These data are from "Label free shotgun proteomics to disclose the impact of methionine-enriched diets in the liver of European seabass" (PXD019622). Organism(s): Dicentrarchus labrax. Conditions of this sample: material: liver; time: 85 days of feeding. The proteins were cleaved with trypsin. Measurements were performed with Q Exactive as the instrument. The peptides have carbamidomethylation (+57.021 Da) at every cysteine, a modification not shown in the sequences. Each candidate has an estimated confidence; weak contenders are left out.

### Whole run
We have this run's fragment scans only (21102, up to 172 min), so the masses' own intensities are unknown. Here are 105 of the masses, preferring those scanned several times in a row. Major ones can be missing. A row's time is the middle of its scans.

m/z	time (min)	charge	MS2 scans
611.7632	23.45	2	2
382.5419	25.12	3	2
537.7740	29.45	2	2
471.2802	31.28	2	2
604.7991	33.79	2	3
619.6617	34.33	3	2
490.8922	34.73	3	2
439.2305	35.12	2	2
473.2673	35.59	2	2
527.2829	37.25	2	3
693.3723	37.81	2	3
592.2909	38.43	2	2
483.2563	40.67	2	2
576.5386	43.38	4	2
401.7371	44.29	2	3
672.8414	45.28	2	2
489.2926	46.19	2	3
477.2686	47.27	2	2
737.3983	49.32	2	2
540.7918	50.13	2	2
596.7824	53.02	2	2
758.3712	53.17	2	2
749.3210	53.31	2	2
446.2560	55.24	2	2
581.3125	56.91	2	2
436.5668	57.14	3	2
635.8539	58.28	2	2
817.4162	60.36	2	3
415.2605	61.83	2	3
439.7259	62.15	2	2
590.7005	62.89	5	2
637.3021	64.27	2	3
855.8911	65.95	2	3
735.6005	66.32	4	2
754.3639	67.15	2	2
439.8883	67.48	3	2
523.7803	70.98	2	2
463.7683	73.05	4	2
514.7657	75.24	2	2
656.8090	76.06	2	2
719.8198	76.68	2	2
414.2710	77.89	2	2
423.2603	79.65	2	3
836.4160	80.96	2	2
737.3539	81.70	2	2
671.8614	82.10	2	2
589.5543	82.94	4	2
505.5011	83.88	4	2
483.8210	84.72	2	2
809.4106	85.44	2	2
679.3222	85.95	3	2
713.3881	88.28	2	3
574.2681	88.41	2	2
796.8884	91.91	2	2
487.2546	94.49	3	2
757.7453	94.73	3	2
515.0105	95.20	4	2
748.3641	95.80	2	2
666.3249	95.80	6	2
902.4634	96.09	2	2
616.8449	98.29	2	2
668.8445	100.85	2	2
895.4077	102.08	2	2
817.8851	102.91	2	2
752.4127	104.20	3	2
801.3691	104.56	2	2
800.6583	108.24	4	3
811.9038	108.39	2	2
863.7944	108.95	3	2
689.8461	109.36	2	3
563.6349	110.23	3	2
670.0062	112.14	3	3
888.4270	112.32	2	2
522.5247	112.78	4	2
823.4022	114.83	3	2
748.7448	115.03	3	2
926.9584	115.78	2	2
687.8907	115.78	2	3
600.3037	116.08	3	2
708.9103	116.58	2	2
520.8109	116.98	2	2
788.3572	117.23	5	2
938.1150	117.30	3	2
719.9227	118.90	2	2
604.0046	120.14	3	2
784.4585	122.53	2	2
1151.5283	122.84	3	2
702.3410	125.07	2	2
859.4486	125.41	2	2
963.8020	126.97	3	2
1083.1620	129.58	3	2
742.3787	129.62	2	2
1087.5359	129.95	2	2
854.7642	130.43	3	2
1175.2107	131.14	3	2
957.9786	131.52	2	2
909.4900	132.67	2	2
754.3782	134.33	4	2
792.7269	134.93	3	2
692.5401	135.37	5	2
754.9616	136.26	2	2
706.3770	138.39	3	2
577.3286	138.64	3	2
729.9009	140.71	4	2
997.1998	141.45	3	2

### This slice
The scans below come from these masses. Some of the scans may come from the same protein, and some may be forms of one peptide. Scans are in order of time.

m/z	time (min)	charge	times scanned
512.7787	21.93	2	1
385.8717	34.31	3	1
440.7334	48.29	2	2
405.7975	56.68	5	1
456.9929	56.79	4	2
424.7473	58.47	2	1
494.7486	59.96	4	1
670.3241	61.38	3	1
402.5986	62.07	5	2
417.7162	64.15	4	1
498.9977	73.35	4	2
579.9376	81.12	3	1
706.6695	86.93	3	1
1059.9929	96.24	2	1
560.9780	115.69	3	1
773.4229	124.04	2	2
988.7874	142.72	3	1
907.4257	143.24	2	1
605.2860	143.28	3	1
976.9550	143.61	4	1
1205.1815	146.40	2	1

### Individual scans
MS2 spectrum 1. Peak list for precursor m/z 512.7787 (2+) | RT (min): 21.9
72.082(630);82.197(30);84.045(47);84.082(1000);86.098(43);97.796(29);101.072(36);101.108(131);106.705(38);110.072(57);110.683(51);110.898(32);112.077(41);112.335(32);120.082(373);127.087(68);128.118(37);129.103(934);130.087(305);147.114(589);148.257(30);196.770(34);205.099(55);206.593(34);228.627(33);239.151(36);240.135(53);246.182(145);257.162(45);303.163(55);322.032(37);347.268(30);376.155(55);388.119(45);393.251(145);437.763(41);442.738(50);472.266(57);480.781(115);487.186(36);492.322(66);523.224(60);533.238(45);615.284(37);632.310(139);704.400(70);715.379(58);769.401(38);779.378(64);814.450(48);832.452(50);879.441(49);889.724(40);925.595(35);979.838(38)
Annotation:
| m/z | ion |
|---|---|
| 72.082 | Imm-V |
| 84.045 | Imm-E-H2O |
| 84.082 | Imm-K-NH3 |
| 101.072 | Imm-Q |
| 101.108 | a1 |
| 120.082 | Imm-F |
| 129.103 | y1-H2O |
| 130.087 | y1-NH3 |
| 147.114 | y1 |
| 239.151 | b2-H2O |
| 240.135 | b2-NH3 |
| 246.182 | y2 |
| 257.162 | b2 |
| 376.155 | M(ox)EV internal |
| 393.251 | y3 |
| 480.781 | prec-CH4SO 2+ |
| 492.322 | y4 |
| 523.224 | M(ox)EVF internal |
| 533.238 | b4 |
| 615.284 | b5-NH3 |
| 632.310 | b5 |
| 704.400 | y6-CH4SO |
| 715.379 | b6-CH4SO |
| 779.378 | b6 |
| 814.450 | b7-CH4SO |
Best match: KQM(ox)EVFVK
Confidence: 0.99

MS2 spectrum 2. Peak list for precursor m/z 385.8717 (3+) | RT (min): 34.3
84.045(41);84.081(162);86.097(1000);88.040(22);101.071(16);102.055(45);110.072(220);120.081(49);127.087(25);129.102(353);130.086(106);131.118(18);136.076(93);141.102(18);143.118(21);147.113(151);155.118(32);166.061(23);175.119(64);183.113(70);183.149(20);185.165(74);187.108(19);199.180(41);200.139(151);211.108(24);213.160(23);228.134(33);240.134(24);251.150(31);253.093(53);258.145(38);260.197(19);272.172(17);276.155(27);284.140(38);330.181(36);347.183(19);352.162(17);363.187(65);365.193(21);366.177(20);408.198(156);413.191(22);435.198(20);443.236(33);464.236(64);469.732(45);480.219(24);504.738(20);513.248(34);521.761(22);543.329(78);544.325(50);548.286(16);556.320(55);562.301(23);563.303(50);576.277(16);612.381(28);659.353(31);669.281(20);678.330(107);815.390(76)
Annotation:
| m/z | ion |
|---|---|
| 84.045 | Imm-E-H2O |
| 84.081 | Imm-K-NH3 |
| 86.097 | Imm-L/I |
| 88.040 | Imm-D |
| 102.055 | Imm-E |
| 110.072 | Imm-H |
| 129.102 | y1-H2O |
| 130.086 | y1-NH3 |
| 147.113 | y1 |
| 200.139 | a2 |
| 211.108 | b2-NH3 |
| 228.134 | b2 |
| 251.150 | IH internal |
| 253.093 | HD internal |
| 258.145 | y2-H2O |
| 276.155 | y2 |
| 352.162 | HDV internal |
| 363.187 | y3 |
| 365.193 | NIH internal |
| 366.177 | IHD internal |
| 408.198 | y7 2+ |
| 464.236 | y4 |
| 480.219 | NIHD internal |
| 513.248 | y9-NH3 2+ |
| 521.761 | y9 2+ |
| 563.303 | y5 |
| 576.277 | b5-NH3 |
| 678.330 | y6 |
| 815.390 | y7 |
Best match: LNIHDVTSEK
Confidence: 0.99

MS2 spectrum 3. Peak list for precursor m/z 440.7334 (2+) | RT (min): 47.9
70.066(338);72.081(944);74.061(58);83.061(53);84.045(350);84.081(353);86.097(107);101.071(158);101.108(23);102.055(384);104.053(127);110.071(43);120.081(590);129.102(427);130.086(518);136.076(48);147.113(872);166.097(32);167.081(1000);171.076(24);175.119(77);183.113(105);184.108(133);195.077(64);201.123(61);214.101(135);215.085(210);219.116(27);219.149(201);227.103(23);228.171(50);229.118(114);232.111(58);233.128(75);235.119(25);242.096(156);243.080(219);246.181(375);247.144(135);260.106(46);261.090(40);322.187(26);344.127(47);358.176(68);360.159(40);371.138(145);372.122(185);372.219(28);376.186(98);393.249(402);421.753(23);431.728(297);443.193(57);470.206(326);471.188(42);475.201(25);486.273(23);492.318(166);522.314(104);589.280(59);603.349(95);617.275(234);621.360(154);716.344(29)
Compared with scan 1, this peptide measures about 144.09 Da lighter. The peaks in common include scan 1's y1, y2, y3 and y4.
Annotation:
| m/z | ion |
|---|---|
| 72.081 | Imm-V |
| 84.045 | Imm-E-H2O |
| 84.081 | Imm-K-NH3 |
| 101.071 | a1 |
| 101.108 | Imm-K |
| 102.055 | Imm-E |
| 104.053 | Imm-M |
| 120.081 | Imm-F |
| 129.102 | y1-H2O |
| 130.086 | y1-NH3 |
| 147.113 | y1 |
| 201.123 | EV-CO internal |
| 219.149 | VF-CO internal |
| 228.171 | y2-H2O |
| 229.118 | EV internal |
| 232.111 | a2 |
| 242.096 | b2-H2O |
| 243.080 | b2-NH3 |
| 246.181 | y2 |
| 247.144 | VF internal |
| 260.106 | b2 |
| 261.090 | ME internal |
| 358.176 | EVF-H2O internal |
| 360.159 | MEV internal |
| 371.138 | b3-H2O |
| 372.122 | b3-NH3 |
| 376.186 | EVF internal |
| 393.249 | y3 |
| 431.728 | prec-H2O 2+ |
| 470.206 | b4-H2O |
| 471.188 | b4-NH3 |
| 492.318 | y4 |
| 603.349 | y5-H2O |
| 617.275 | b5-H2O |
| 621.360 | y5 |
| 716.344 | b6-H2O |
Best match: QMEVFVK
Confidence: 0.99

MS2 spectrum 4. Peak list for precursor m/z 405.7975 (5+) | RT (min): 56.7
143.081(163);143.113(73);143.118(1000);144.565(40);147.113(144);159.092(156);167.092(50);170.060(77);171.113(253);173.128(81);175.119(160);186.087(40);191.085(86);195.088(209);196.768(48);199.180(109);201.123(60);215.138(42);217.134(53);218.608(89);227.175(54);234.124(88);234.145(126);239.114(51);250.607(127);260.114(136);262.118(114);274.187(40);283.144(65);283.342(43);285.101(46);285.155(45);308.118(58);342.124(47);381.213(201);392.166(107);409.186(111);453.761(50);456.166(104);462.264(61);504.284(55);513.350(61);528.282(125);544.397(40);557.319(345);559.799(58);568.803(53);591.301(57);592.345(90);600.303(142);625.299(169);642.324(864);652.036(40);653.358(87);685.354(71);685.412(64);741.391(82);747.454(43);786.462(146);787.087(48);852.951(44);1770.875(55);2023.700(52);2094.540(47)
Annotation:
| m/z | ion |
|---|---|
| 159.092 | Imm-W |
| 167.092 | a2 |
| 175.119 | y1 |
| 186.087 | GAG internal |
| 195.088 | b2 |
| 274.187 | y2 |
| 342.124 | b3 |
| 462.264 | y7 2+ |
| 557.319 | y4 |
| 591.301 | y9-H2O 2+ |
| 600.303 | y9 2+ |
| 653.358 | y11-CH4SO 2+ |
| 685.354 | y11 2+ |
| 685.412 | y5 |
| 786.462 | y6 |
Best match: HGM(ox)WGAGLEM(ox)HTKPWVR
Confidence: 0.98

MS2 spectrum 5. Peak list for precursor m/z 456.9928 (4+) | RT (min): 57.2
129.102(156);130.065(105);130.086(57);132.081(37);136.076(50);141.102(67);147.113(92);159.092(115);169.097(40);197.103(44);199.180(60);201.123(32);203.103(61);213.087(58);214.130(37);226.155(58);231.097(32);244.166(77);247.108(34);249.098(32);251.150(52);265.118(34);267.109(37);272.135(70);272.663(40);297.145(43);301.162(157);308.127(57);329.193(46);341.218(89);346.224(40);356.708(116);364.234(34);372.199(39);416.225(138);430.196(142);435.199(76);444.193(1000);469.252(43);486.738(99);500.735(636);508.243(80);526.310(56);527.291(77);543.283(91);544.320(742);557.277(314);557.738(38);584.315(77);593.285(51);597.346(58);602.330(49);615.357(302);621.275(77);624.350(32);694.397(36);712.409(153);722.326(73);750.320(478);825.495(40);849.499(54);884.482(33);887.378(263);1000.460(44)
Annotation:
| m/z | ion |
|---|---|
| 129.102 | y1-H2O |
| 130.086 | y1-NH3 |
| 136.076 | Imm-Y |
| 141.102 | PA-CO internal |
| 147.113 | y1 |
| 159.092 | Imm-W |
| 169.097 | PA internal |
| 214.130 | GR internal |
| 226.155 | y2-H2O |
| 244.166 | y2 |
| 249.098 | EH-H2O internal |
| 251.150 | HL internal |
| 267.109 | EH internal |
| 272.135 | b2 |
| 272.663 | y5 2+ |
| 301.162 | SGR internal |
| 356.708 | y7 2+ |
| 364.234 | HLL internal |
| 372.199 | ASGR internal |
| 435.199 | b3 |
| 444.193 | b6 2+ |
| 469.252 | PASGR internal |
| 500.735 | b7 2+ |
| 526.310 | y5-H2O |
| 527.291 | y5-NH3 |
| 544.320 | y5 |
| 557.277 | b8 2+ |
| 593.285 | a4 |
| 597.346 | y6-H2O |
| 615.357 | y6 |
| 621.275 | b4 |
| 694.397 | y7-H2O |
| 712.409 | y7 |
| 722.326 | a5 |
| 750.320 | b5 |
| 825.495 | y8 |
| 887.378 | b6 |
| 1000.460 | b7 |
Best match: RDYWEHLLPASGRPK
Confidence: 0.99

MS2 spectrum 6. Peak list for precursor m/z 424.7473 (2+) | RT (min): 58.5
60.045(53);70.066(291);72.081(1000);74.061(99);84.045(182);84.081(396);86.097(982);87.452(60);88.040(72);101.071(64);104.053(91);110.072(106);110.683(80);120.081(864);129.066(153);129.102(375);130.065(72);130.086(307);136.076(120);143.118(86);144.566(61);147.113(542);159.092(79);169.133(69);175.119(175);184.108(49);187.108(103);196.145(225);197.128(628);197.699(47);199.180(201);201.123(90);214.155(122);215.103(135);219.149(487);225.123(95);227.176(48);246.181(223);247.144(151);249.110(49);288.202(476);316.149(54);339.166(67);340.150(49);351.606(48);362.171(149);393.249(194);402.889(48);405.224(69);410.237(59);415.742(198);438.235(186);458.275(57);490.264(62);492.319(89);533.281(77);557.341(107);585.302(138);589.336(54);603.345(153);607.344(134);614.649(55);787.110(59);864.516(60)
Annotation:
| m/z | ion |
|---|---|
| 72.081 | Imm-V |
| 84.045 | Imm-Q-NH3 |
| 84.081 | Imm-K-NH3 |
| 86.097 | Imm-L/I |
| 88.040 | Imm-D |
| 101.071 | a1 |
| 120.081 | Imm-F |
| 129.102 | y1-H2O |
| 130.086 | y1-NH3 |
| 147.113 | y1 |
| 187.108 | DV-CO internal |
| 214.155 | a2 |
| 215.103 | DV internal |
| 219.149 | VF-CO internal |
| 225.123 | b2-NH3 |
| 246.181 | y2 |
| 247.144 | VF internal |
| 339.166 | b3-H2O |
| 340.150 | b3-NH3 |
| 362.171 | DVF internal |
| 393.249 | y3 |
| 415.742 | prec-H2O 2+ |
| 438.235 | b4-H2O |
| 492.319 | y4 |
| 585.302 | b5-H2O |
| 589.336 | y5-H2O |
| 607.344 | y5 |
Best match: QIDVFVK
Confidence: 0.99

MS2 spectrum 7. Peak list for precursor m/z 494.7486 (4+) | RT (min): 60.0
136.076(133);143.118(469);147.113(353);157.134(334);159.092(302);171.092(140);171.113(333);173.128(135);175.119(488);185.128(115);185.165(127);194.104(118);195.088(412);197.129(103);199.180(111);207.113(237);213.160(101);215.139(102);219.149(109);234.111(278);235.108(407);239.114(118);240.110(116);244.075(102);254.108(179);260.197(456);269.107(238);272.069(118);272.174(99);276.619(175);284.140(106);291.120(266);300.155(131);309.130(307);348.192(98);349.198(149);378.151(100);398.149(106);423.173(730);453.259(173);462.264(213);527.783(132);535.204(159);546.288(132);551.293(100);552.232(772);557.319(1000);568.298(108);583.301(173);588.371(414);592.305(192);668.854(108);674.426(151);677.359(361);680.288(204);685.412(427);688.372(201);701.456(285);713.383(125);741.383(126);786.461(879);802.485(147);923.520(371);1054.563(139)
Annotation:
| m/z | ion |
|---|---|
| 143.118 | GL-CO internal |
| 159.092 | Imm-W |
| 171.113 | GL internal |
| 175.119 | y1 |
| 195.088 | b2 |
| 239.114 | HT internal |
| 269.107 | MH internal |
| 276.619 | b5 2+ |
| 284.140 | PW internal |
| 291.120 | b3-H2O |
| 300.155 | GLE internal |
| 309.130 | b3 |
| 398.149 | EMH internal |
| 453.259 | y7-H2O 2+ |
| 462.264 | y7 2+ |
| 527.783 | y8 2+ |
| 535.204 | b5-NH3 |
| 552.232 | b5 |
| 557.319 | y4 |
| 583.301 | y9-H2O 2+ |
| 592.305 | y9 2+ |
| 677.359 | y11 2+ |
| 680.288 | b7 |
| 685.412 | y5 |
| 741.383 | y13 2+ |
| 786.461 | y6 |
| 923.520 | y7 |
| 1054.563 | y8 |
Best match: HGNWGAGLEMHTKPWVR
Confidence: 0.99

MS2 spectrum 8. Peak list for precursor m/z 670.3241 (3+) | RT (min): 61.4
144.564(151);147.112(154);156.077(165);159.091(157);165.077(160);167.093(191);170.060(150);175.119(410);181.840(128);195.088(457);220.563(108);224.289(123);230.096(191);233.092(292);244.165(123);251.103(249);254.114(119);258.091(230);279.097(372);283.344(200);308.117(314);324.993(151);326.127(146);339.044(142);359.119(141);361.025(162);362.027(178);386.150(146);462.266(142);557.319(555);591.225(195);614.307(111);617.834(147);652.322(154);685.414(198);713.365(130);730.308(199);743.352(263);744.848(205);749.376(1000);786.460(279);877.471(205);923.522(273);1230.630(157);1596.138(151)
Compared with scan 4, the neutral mass is about 16.00 Da lighter. Recurring here: that scan's b2, y1, y4, y5, y6 and y7 2+. Moved by the same mass: that scan's b3 to 326.127.
Annotation:
| m/z | ion |
|---|---|
| 159.091 | Imm-W |
| 167.093 | a2 |
| 175.119 | y1 |
| 195.088 | b2 |
| 308.117 | b3-H2O |
| 326.127 | b3 |
| 386.150 | M(ox)HT internal |
| 462.266 | y7 2+ |
| 557.319 | y4 |
| 685.414 | y5 |
| 786.460 | y6 |
| 923.522 | y7 |
Best match: HGMWGAGLEM(ox)HTKPWVR
Confidence: 0.99

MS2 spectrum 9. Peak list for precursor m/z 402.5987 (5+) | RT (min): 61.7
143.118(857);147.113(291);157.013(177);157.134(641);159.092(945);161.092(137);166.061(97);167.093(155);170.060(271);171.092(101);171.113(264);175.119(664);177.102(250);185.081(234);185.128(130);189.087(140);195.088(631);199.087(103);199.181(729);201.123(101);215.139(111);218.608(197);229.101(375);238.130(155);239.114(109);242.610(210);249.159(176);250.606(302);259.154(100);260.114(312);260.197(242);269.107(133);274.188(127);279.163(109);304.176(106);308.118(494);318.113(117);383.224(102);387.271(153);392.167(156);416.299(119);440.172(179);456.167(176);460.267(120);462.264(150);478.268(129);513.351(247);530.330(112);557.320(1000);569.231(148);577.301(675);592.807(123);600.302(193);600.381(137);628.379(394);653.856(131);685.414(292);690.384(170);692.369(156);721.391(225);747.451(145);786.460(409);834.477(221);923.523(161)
The same neutral mass as scan 8, at another charge and at about the same time. Recurring here: scan 8's b2, y1, y4, y5, y6, y7 and y7 2+.
Annotation:
| m/z | ion |
|---|---|
| 159.092 | Imm-W |
| 167.093 | a2 |
| 175.119 | y1 |
| 195.088 | b2 |
| 274.188 | y2 |
| 279.163 | y4 2+ |
| 308.118 | b3-H2O |
| 460.267 | y3 |
| 462.264 | y7 2+ |
| 557.320 | y4 |
| 569.231 | b5 |
| 600.302 | y9 2+ |
| 685.414 | y5 |
| 786.460 | y6 |
| 923.523 | y7 |
Best match: HGMWGAGLEM(ox)HTKPWVR
Confidence: 0.99

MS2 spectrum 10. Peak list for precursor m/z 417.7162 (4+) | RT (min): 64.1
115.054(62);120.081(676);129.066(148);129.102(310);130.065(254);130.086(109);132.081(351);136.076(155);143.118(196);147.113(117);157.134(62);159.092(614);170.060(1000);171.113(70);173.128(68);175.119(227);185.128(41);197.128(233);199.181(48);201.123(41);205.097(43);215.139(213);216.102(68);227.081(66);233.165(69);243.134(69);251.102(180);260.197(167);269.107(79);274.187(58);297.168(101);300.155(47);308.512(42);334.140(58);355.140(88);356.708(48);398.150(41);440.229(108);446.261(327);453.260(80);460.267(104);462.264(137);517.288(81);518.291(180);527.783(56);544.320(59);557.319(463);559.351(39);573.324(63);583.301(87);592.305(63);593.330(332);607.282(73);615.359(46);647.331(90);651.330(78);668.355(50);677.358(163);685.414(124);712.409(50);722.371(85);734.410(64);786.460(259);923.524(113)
Against scan 7, this peptide measures about 308.13 Da lighter. Recurring here: that scan's y4, y5, y6, y7, y7 2+, y8 2+, y9 2+ and y11 2+.
Annotation:
| m/z | ion |
|---|---|
| 159.092 | Imm-W |
| 175.119 | y1 |
| 274.187 | y2 |
| 300.155 | GLE internal |
| 308.512 | y7 3+ |
| 398.150 | EMH internal |
| 453.260 | y7-H2O 2+ |
| 460.267 | y3 |
| 462.264 | y7 2+ |
| 527.783 | y8 2+ |
| 557.319 | y4 |
| 583.301 | y9-H2O 2+ |
| 592.305 | y9 2+ |
| 668.355 | y11-H2O 2+ |
| 677.358 | y11 2+ |
| 685.414 | y5 |
| 786.460 | y6 |
| 923.524 | y7 |
Best match: WGAGLEMHTKPWVR
Confidence: 0.99

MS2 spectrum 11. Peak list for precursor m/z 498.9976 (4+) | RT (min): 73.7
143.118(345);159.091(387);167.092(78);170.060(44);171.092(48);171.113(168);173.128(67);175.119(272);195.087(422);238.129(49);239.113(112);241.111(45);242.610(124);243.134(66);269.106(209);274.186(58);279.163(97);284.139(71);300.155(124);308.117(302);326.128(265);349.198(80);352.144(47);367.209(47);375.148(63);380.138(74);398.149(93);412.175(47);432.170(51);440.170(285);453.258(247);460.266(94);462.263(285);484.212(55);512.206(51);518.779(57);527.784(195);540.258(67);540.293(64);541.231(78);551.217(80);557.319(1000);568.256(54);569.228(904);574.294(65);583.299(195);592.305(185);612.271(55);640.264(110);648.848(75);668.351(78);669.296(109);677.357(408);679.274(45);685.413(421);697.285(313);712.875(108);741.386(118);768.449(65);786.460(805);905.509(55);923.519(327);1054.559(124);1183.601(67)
Against scan 8, the neutral mass is about 15.99 Da lighter. Shared peaks include that scan's b2, b3, y1, y4, y5, y6, y7 and y7 2+.
Annotation:
| m/z | ion |
|---|---|
| 143.118 | GL-CO internal |
| 159.091 | Imm-W |
| 167.092 | a2 |
| 171.113 | GL internal |
| 175.119 | y1 |
| 195.087 | b2 |
| 239.113 | HT internal |
| 241.111 | MH-CO internal |
| 243.134 | LE internal |
| 269.106 | MH internal |
| 274.186 | y2 |
| 279.163 | y4 2+ |
| 284.139 | PW internal |
| 300.155 | GLE internal |
| 308.117 | b3-H2O |
| 326.128 | b3 |
| 349.198 | HTK-H2O internal |
| 367.209 | HTK internal |
| 375.148 | GMW internal |
| 380.138 | EMH-H2O internal |
| 398.149 | EMH internal |
| 432.170 | GMWG internal |
| 453.258 | y7-H2O 2+ |
| 460.266 | y3 |
| 462.263 | y7 2+ |
| 484.212 | a4 |
| 512.206 | b4 |
| 518.779 | y8-H2O 2+ |
| 527.784 | y8 2+ |
| 540.293 | y4-NH3 |
| 541.231 | a5 |
| 551.217 | b5-H2O |
| 557.319 | y4 |
| 569.228 | b5 |
| 583.299 | y9-H2O 2+ |
| 592.305 | y9 2+ |
| 612.271 | a6 |
| 640.264 | b6 |
| 648.848 | y10 2+ |
| 668.351 | y11-H2O 2+ |
| 669.296 | a7 |
| 677.357 | y11 2+ |
| 679.274 | b7-H2O |
| 685.413 | y5 |
| 697.285 | b7 |
| 712.875 | y12 2+ |
| 741.386 | y13 2+ |
| 768.449 | y6-H2O |
| 786.460 | y6 |
| 905.509 | y7-H2O |
| 923.519 | y7 |
| 1054.559 | y8 |
| 1183.601 | y9 |
Best match: HGMWGAGLEMHTKPWVR
Confidence: 0.99

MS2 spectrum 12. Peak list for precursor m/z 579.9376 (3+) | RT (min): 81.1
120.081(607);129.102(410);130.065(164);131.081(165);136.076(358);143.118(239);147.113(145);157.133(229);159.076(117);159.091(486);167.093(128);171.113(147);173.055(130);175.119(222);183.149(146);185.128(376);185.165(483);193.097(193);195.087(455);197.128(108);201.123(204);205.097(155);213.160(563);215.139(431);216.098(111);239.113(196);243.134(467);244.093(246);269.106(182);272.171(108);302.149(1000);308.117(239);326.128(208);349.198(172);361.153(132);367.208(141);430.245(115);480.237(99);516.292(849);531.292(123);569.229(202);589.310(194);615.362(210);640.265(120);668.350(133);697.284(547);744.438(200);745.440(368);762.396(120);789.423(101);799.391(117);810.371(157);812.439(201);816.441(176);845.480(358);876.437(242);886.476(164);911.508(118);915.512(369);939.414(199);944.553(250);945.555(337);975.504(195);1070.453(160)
Against scan 11, the neutral mass is about 255.17 Da lighter. Shared peaks include scan 11's b2, b3, b5, b6 and b7. Moved by the same mass: scan 11's y3 to 205.097 (y1 here), y4 to 302.149 (y2 here), y5 to 430.245 (y3 here), y6 to 531.292 (y4 here), y7 to 668.350 (y5 here).
Annotation:
| m/z | ion |
|---|---|
| 159.091 | Imm-W |
| 167.093 | a2 |
| 195.087 | b2 |
| 205.097 | y1 |
| 302.149 | y2 |
| 308.117 | b3-H2O |
| 326.128 | b3 |
| 349.198 | HTK-H2O internal |
| 367.208 | HTK internal |
| 430.245 | y3 |
| 531.292 | y4 |
| 569.229 | b5 |
| 640.265 | b6 |
| 668.350 | y5 |
| 697.284 | b7 |
| 799.391 | y6 |
| 810.371 | b8 |
| 939.414 | b9 |
| 1070.453 | b10 |
Best match: HGMWGAGLEMHTKPW
Confidence: 0.99

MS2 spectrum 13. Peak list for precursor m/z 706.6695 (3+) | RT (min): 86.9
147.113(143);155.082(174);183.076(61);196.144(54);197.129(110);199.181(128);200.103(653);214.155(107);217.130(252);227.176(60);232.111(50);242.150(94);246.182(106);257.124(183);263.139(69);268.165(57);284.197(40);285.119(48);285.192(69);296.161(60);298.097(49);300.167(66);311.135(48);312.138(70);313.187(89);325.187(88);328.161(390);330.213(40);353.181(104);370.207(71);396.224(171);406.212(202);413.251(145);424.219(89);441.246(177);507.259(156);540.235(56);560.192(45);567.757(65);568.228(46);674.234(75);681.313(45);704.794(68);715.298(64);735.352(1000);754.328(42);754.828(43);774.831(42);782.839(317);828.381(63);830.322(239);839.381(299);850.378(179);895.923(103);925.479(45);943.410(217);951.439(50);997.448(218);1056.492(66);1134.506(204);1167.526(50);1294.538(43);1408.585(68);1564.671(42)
Annotation:
| m/z | ion |
|---|---|
| 147.113 | y1 |
| 199.181 | II-CO internal |
| 200.103 | b3 |
| 214.155 | QI-CO internal |
| 227.176 | II internal |
| 242.150 | QI internal |
| 246.182 | y2 |
| 257.124 | GAQ internal |
| 284.197 | IIG internal |
| 298.097 | CH internal |
| 300.167 | a4 |
| 311.135 | b4-NH3 |
| 313.187 | AQI internal |
| 328.161 | b4 |
| 370.207 | GAQI internal |
| 406.212 | y3 |
| 413.251 | a5 |
| 424.219 | b5-NH3 |
| 441.246 | b5 |
| 507.259 | y4 |
| 560.192 | CHFD internal |
| 567.757 | y9 2+ |
| 704.794 | y11 2+ |
| 735.352 | y6 |
| 754.328 | y12 2+ |
| 754.828 | y12 2+ isotope |
| 782.839 | y13 2+ |
| 839.381 | y14 2+ |
| 850.378 | y7 |
| 895.923 | y15 2+ |
| 951.439 | y16-NH3 2+ |
| 997.448 | y8 |
| 1134.506 | y9 |
| 1294.538 | y10 |
| 1408.585 | y11 |
| 1564.671 | y13 |
Best match: AGAQIIGVNCHFDPMTCVK
Confidence: 0.99

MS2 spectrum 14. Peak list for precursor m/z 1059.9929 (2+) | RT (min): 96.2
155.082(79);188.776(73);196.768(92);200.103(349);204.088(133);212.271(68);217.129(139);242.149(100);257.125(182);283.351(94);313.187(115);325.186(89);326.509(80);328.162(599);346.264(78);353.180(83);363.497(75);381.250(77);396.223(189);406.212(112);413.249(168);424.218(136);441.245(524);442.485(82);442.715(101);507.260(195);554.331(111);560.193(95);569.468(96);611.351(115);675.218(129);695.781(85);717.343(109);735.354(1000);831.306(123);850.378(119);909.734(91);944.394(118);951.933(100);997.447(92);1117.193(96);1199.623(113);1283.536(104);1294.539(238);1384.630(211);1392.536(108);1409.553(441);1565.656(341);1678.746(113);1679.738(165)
Relative to scan 13, this peptide measures about 0.98 Da heavier. Shared peaks include that scan's b4, b5, y3, y4, y6, y7, y8 and y10. Shifted by that mass: that scan's y11 to 1409.553, y13 to 1565.656.
Annotation:
| m/z | ion |
|---|---|
| 200.103 | b3 |
| 242.149 | QI internal |
| 257.125 | GAQ internal |
| 313.187 | AQI internal |
| 328.162 | b4 |
| 406.212 | y3 |
| 413.249 | a5 |
| 424.218 | b5-NH3 |
| 441.245 | b5 |
| 507.260 | y4 |
| 554.331 | b6 |
| 560.193 | N(deam)CHF internal |
| 611.351 | b7 |
| 717.343 | y6-H2O |
| 735.354 | y6 |
| 850.378 | y7 |
| 951.933 | y16-NH3 2+ |
| 997.447 | y8 |
| 1294.539 | y10 |
| 1384.630 | b13 |
| 1392.536 | y11-NH3 |
| 1409.553 | y11 |
| 1565.656 | y13 |
| 1678.746 | y14 |
| 1679.738 | y14 isotope |
Best match: AGAQIIGVN(deam)CHFDPMTCVK
Confidence: 0.99

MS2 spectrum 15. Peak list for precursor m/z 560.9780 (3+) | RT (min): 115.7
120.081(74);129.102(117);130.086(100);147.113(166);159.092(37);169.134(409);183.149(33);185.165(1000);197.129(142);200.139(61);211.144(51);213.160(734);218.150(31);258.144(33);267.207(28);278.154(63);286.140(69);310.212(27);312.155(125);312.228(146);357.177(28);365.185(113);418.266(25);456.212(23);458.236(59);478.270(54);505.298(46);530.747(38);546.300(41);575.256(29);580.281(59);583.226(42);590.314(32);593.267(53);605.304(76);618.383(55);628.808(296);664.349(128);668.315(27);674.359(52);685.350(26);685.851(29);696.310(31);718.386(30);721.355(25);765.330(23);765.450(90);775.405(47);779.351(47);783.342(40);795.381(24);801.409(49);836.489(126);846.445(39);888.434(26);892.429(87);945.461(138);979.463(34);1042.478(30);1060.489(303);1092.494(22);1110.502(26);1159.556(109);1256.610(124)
Annotation:
| m/z | ion |
|---|---|
| 129.102 | y1-H2O |
| 130.086 | y1-NH3 |
| 147.113 | y1 |
| 159.092 | Imm-W |
| 169.134 | PV-CO internal |
| 183.149 | LP-CO internal |
| 185.165 | a2 |
| 197.129 | PV internal |
| 211.144 | LP internal |
| 213.160 | b2 |
| 278.154 | y2 |
| 310.212 | VLP internal |
| 312.155 | PVD internal |
| 312.228 | b3 |
| 365.185 | y3 |
| 456.212 | PVDGS internal |
| 478.270 | y4 |
| 530.747 | y9 2+ |
| 580.281 | y10 2+ |
| 593.267 | PVDGSH internal |
| 628.808 | y11 2+ |
| 664.349 | y5 |
| 685.350 | y12 2+ |
| 685.851 | y12 2+ isotope |
| 801.409 | y6 |
| 888.434 | y7 |
| 945.461 | y8 |
| 1042.478 | y9-H2O |
| 1060.489 | y9 |
| 1159.556 | y10 |
| 1256.610 | y11 |
Best match: VLVLPVDGSHWLSMK
Confidence: 0.99
Probably co-isolated: SRVDFLQLMIDSQK (3+), giving b4 458.236, y5 590.314, b5 605.304, b6 718.386, y6 721.355, b7 846.445

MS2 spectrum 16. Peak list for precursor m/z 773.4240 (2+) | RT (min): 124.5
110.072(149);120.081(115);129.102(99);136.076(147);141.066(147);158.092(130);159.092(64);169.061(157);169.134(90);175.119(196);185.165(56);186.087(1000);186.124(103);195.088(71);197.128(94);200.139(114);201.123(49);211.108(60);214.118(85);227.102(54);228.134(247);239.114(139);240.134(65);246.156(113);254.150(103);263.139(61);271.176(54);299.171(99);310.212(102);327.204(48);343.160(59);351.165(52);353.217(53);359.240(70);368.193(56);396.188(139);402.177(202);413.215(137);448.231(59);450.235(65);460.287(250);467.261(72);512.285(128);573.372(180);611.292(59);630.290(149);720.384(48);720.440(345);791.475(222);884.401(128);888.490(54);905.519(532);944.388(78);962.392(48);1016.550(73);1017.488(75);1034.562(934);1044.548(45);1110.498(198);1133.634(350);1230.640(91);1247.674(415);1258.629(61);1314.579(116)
Annotation:
| m/z | ion |
|---|---|
| 120.081 | Imm-F |
| 158.092 | a2 |
| 169.061 | b2-NH3 |
| 175.119 | y1 |
| 186.087 | b2 |
| 186.124 | NV-CO internal |
| 200.139 | NI-CO internal |
| 214.118 | NV internal |
| 228.134 | NI internal |
| 246.156 | y2 |
| 271.176 | a3 |
| 299.171 | b3 |
| 327.204 | INV internal |
| 343.160 | NVE internal |
| 359.240 | y3 |
| 396.188 | b4-NH3 |
| 413.215 | b4 |
| 460.287 | y4 |
| 512.285 | b5 |
| 573.372 | y5 |
| 720.440 | y6 |
| 791.475 | y7 |
| 888.490 | y8-NH3 |
| 905.519 | y8 |
| 1016.550 | y9-H2O |
| 1034.562 | y9 |
| 1133.634 | y10 |
| 1230.640 | y11-NH3 |
| 1247.674 | y11 |
Best match: ANINVENAFLTLAR
Confidence: 0.99

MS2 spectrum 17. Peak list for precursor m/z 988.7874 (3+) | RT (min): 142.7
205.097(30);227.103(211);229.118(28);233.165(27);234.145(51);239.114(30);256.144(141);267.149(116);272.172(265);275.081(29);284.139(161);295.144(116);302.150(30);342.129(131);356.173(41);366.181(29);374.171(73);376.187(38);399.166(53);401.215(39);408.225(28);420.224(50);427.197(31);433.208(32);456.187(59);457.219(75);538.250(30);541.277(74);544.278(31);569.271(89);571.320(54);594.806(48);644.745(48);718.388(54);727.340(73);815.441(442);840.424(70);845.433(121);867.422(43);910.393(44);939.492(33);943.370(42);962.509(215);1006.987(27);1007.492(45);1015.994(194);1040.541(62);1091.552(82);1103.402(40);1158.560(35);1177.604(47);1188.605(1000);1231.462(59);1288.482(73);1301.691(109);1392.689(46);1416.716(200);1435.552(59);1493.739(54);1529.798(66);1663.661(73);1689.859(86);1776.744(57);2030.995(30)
Annotation:
| m/z | ion |
|---|---|
| 205.097 | GF internal |
| 227.103 | PE internal |
| 229.118 | ID internal |
| 239.114 | HT internal |
| 272.172 | y2 |
| 275.081 | CN internal |
| 302.150 | PFG internal |
| 356.173 | b3 |
| 374.171 | PEF internal |
| 376.187 | FID internal |
| 401.215 | y3 |
| 408.225 | y7 2+ |
| 433.208 | GFID internal |
| 457.219 | b4 |
| 544.278 | PFGLE internal |
| 571.320 | y5 |
| 594.806 | y10 2+ |
| 644.745 | b11 2+ |
| 718.388 | y6 |
| 815.441 | y7 |
| 943.370 | b8 |
| 962.509 | y8 |
| 1091.552 | y9 |
| 1103.402 | b9 |
| 1188.605 | y10 |
| 1231.462 | b10 |
| 1288.482 | b11 |
| 1301.691 | y11 |
| 1416.716 | y12 |
| 1435.552 | b12 |
| 1529.798 | y13 |
| 1663.661 | b14 |
| 1776.744 | b15 |
Best match: AFHTPDCNCQGFIDLPEFPFGLEPR
Confidence: 0.99

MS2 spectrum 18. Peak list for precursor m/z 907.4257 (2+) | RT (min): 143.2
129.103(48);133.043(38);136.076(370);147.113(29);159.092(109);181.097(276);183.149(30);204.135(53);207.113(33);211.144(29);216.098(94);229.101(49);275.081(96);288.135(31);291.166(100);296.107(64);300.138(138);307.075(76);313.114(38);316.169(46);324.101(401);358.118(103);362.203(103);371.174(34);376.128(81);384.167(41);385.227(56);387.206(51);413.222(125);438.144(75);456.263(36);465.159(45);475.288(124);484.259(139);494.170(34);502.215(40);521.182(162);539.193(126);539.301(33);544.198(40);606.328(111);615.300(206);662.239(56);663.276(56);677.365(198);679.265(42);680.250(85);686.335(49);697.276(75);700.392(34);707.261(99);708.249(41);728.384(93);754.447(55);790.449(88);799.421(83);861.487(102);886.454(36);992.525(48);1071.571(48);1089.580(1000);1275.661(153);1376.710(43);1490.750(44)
Annotation:
| m/z | ion |
|---|---|
| 129.103 | y1-H2O |
| 133.043 | Imm-C(cam) |
| 136.076 | Imm-Y |
| 147.113 | y1 |
| 159.092 | Imm-W |
| 204.135 | y2 |
| 216.098 | NT internal |
| 229.101 | PM internal |
| 275.081 | CN internal |
| 288.135 | TW internal |
| 291.166 | y3 |
| 296.107 | a2 |
| 300.138 | PMA internal |
| 316.169 | MAI internal |
| 324.101 | b2 |
| 358.118 | CNT-H2O internal |
| 362.203 | y4 |
| 376.128 | CNT internal |
| 387.206 | MAIA internal |
| 413.222 | PMAI internal |
| 438.144 | b3 |
| 475.288 | y5 |
| 484.259 | PMAIA internal |
| 521.182 | b4-H2O |
| 539.193 | b4 |
| 606.328 | y6 |
| 615.300 | PMAIAM internal |
| 677.365 | y7 |
| 707.261 | b5-H2O |
| 708.249 | b5-NH3 |
| 790.449 | y8 |
| 861.487 | y9 |
| 992.525 | y10 |
| 1071.571 | y11-H2O |
| 1089.580 | y11 |
| 1275.661 | y12 |
| 1376.710 | y13 |
| 1490.750 | y14 |
Best match: YCNTWPMAIAMLASGK
Confidence: 0.99

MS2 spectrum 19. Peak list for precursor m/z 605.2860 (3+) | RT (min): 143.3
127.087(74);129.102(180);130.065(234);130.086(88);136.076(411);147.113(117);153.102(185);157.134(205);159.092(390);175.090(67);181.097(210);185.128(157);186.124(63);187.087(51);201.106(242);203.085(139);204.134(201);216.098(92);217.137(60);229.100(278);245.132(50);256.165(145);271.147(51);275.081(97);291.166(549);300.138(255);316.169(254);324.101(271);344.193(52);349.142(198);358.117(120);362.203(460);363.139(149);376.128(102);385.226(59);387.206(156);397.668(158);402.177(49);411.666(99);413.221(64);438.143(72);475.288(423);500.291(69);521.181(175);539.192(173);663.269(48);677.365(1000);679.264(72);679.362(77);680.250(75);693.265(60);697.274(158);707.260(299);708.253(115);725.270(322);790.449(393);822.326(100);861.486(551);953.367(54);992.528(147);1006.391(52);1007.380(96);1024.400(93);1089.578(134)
The same neutral mass as scan 18, in a different charge state and at about the same time. Shared peaks include scan 18's y3, y4, y5, y7, y8, y9, y10 and y11.
Annotation:
| m/z | ion |
|---|---|
| 129.102 | y1-H2O |
| 130.086 | y1-NH3 |
| 136.076 | Imm-Y |
| 147.113 | y1 |
| 157.134 | AI-CO internal |
| 159.092 | Imm-W |
| 175.090 | MA-CO internal |
| 185.128 | AI internal |
| 186.124 | y2-H2O |
| 201.106 | PM-CO internal |
| 203.085 | MA internal |
| 204.134 | y2 |
| 216.098 | NT internal |
| 217.137 | ML-CO internal |
| 229.100 | PM internal |
| 245.132 | ML internal |
| 256.165 | AIA internal |
| 275.081 | CN internal |
| 291.166 | y3 |
| 300.138 | PMA internal |
| 316.169 | MAI internal |
| 324.101 | b2 |
| 344.193 | y4-H2O |
| 358.117 | CNT-H2O internal |
| 362.203 | y4 |
| 376.128 | CNT internal |
| 387.206 | MAIA internal |
| 402.177 | NTW internal |
| 413.221 | PMAI internal |
| 438.143 | b3 |
| 475.288 | y5 |
| 521.181 | b4-H2O |
| 539.192 | b4 |
| 677.365 | y7 |
| 697.274 | a5 |
| 707.260 | b5-H2O |
| 725.270 | b5 |
| 790.449 | y8 |
| 822.326 | b6 |
| 861.486 | y9 |
| 953.367 | b7 |
| 992.528 | y10 |
| 1006.391 | b8-H2O |
| 1007.380 | b8-NH3 |
| 1024.400 | b8 |
| 1089.578 | y11 |
Best match: YCNTWPMAIAMLASGK
Confidence: 0.99

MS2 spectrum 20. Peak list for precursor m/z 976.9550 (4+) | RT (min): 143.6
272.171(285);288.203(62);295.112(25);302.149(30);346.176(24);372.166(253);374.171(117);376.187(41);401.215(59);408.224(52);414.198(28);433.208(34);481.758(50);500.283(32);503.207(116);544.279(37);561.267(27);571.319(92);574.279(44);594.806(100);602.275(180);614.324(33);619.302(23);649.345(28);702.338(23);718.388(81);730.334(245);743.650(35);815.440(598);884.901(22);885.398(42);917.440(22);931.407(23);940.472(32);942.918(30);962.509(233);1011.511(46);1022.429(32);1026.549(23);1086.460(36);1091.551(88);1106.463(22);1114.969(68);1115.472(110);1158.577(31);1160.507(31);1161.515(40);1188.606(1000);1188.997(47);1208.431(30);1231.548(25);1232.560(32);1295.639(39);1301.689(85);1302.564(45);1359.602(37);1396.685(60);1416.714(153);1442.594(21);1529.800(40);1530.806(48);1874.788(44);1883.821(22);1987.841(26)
Relative to scan 17, this peptide measures about 940.45 Da heavier. The peaks in common include that scan's y7 2+, y8, y9, y10, y10 2+, y11, y12 and y13. Shifted by that mass, divided by the ion's charge: scan 17's b8 to 1883.821 (b16 here), b11 2+ to 1114.969 (b19 2+ here).
Annotation:
| m/z | ion |
|---|---|
| 272.171 | y2 |
| 295.112 | YM internal |
| 302.149 | PFG internal |
| 372.166 | b3 |
| 374.171 | PEF internal |
| 376.187 | FID internal |
| 401.215 | y3 |
| 408.224 | y7 2+ |
| 414.198 | b7 2+ |
| 433.208 | GFID internal |
| 481.758 | y8 2+ |
| 503.207 | b4 |
| 544.279 | PFGLE internal |
| 571.319 | y5 |
| 574.279 | a5 |
| 594.806 | y10 2+ |
| 602.275 | b5 |
| 702.338 | a6 |
| 718.388 | y6 |
| 730.334 | b6 |
| 743.650 | b19 3+ |
| 815.440 | y7 |
| 884.901 | b15 2+ |
| 885.398 | b15 2+ isotope |
| 940.472 | b8 |
| 962.509 | y8 |
| 1011.511 | b9 |
| 1022.429 | b17 2+ |
| 1086.460 | b18 2+ |
| 1091.551 | y9 |
| 1106.463 | b19-NH3 2+ |
| 1114.969 | b19 2+ |
| 1115.472 | b19 2+ isotope |
| 1158.577 | b10 |
| 1188.606 | y10 |
| 1295.639 | b11 |
| 1301.689 | y11 |
| 1302.564 | b22 2+ |
| 1396.685 | b12 |
| 1416.714 | y12 |
| 1529.800 | y13 |
| 1530.806 | y13 isotope |
| 1883.821 | b16 |
Best match: AHYMVQPLAFHTPDCN(deam)CQGFIDLPEFPFGLEPR
Confidence: 0.95

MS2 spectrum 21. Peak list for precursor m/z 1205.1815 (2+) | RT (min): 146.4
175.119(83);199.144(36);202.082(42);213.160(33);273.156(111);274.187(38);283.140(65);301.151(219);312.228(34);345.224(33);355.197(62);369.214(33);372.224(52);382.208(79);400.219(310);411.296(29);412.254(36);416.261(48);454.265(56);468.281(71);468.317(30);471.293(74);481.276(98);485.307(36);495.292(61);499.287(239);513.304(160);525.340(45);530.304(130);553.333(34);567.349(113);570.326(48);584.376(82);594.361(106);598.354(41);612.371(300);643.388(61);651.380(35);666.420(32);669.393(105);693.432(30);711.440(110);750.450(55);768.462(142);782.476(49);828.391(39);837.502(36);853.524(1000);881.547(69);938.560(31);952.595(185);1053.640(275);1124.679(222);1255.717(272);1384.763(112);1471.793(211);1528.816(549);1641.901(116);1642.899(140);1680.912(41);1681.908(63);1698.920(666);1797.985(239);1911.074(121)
Annotation:
| m/z | ion |
|---|---|
| 175.119 | y1 |
| 199.144 | VV internal |
| 202.082 | b3 |
| 213.160 | VL internal |
| 273.156 | a4 |
| 274.187 | y2 |
| 283.140 | b4-H2O |
| 301.151 | b4 |
| 312.228 | VVL internal |
| 345.224 | y3 |
| 369.214 | ATVP internal |
| 372.224 | a5 |
| 382.208 | b5-H2O |
| 400.219 | b5 |
| 411.296 | VVVL internal |
| 412.254 | LINA internal |
| 416.261 | y4 |
| 471.293 | a6 |
| 481.276 | b6-H2O |
| 499.287 | b6 |
| 530.304 | y5 |
| 584.376 | a7 |
| 594.361 | b7-H2O |
| 612.371 | b7 |
| 643.388 | y6 |
| 693.432 | b8-H2O |
| 711.440 | b8 |
| 750.450 | b9-H2O |
| 768.462 | b9 |
| 853.524 | y8 |
| 881.547 | b10 |
| 938.560 | b11 |
| 952.595 | y9 |
| 1053.640 | y10 |
| 1124.679 | y11 |
| 1255.717 | y12 |
| 1384.763 | y13 |
| 1471.793 | y14 |
| 1528.816 | y15 |
| 1641.901 | y16 |
| 1642.899 | y16 isotope |
| 1680.912 | y17-H2O |
| 1681.908 | y17-NH3 |
| 1698.920 | y17 |
| 1797.985 | y18 |
| 1911.074 | y19 |
Best match: SGGVVVLVGLGSEMATVPLINAAVR
Confidence: 0.99

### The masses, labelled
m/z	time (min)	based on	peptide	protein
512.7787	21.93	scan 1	KQM(ox)EVFVK	Hcy-binding domain-containing protein (A0A8C4IDY6)
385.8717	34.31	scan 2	LNIHDVTSEK	UDP-glucuronosyltransferase (A0A8C4HYC9)
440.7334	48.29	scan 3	QMEVFVK	Hcy-binding domain-containing protein (A0A8C4IDY6)
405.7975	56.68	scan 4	HGM(ox)WGAGLEM(ox)HTKPWVR	Hcy-binding domain-containing protein (A0A8C4IDY6)
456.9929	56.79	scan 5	RDYWEHLLPASGRPK	Hcy-binding domain-containing protein (A0A8C4IDY6)
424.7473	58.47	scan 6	QIDVFVK	a variant or close relative of Hcy-binding domain-containing protein (A0A8C4IDY6)
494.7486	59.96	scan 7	HGNWGAGLEMHTKPWVR	a variant or close relative of Hcy-binding domain-containing protein (A0A8C4IDY6)
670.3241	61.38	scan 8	HGMWGAGLEM(ox)HTKPWVR	Hcy-binding domain-containing protein (A0A8C4IDY6)
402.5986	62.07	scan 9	HGMWGAGLEM(ox)HTKPWVR	Hcy-binding domain-containing protein (A0A8C4IDY6)
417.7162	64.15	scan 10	WGAGLEMHTKPWVR	Hcy-binding domain-containing protein (A0A8C4IDY6)
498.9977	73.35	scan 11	HGMWGAGLEMHTKPWVR	Hcy-binding domain-containing protein (A0A8C4IDY6)
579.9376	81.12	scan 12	HGMWGAGLEMHTKPW	Hcy-binding domain-containing protein (A0A8C4IDY6)
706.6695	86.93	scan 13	AGAQIIGVNCHFDPMTCVK	Hcy-binding domain-containing protein (A0A8C4IDY6)
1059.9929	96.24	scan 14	AGAQIIGVN(deam)CHFDPMTCVK	Hcy-binding domain-containing protein (A0A8C4IDY6)
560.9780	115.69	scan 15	VLVLPVDGSHWLSMK	UDP-glucuronosyltransferase (A0A8C4HYC9)
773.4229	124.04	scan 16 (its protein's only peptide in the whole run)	ANINVENAFLTLAR	small monomeric GTPase (A0A8P4KCF4) (rests on one peptide)
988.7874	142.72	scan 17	AFHTPDCNCQGFIDLPEFPFGLEPR	Hcy-binding domain-containing protein (A0A8C4IDY6)
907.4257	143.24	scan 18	YCNTWPMAIAMLASGK	sord
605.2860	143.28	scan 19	YCNTWPMAIAMLASGK	sord
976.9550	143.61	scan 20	AHYMVQPLAFHTPDCN(deam)CQGFIDLPEFPFGLEPR	Hcy-binding domain-containing protein (A0A8C4IDY6)
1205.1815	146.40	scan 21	SGGVVVLVGLGSEMATVPLINAAVR	sord

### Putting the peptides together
- Scans 1, 3, 4, 5, 6, 7, 8, 9, 10, 11, 12, 13, 14, 17 and 20: 11 peptides of Hcy-binding domain-containing protein (A0A8C4IDY6) or of its close relatives.
- Scans 2 and 15: 2 peptides of UDP-glucuronosyltransferase (LOC127365858, A0A8C4HYC9). These scans cover residues 29-43 and 412-421 of its 528 residues.
- Scans 18, 19 and 21: 2 peptides of Sorbitol dehydrogenase (sord, A0A8P4KBR3). These scans cover residues 267-291 and 301-316 of its 358 residues.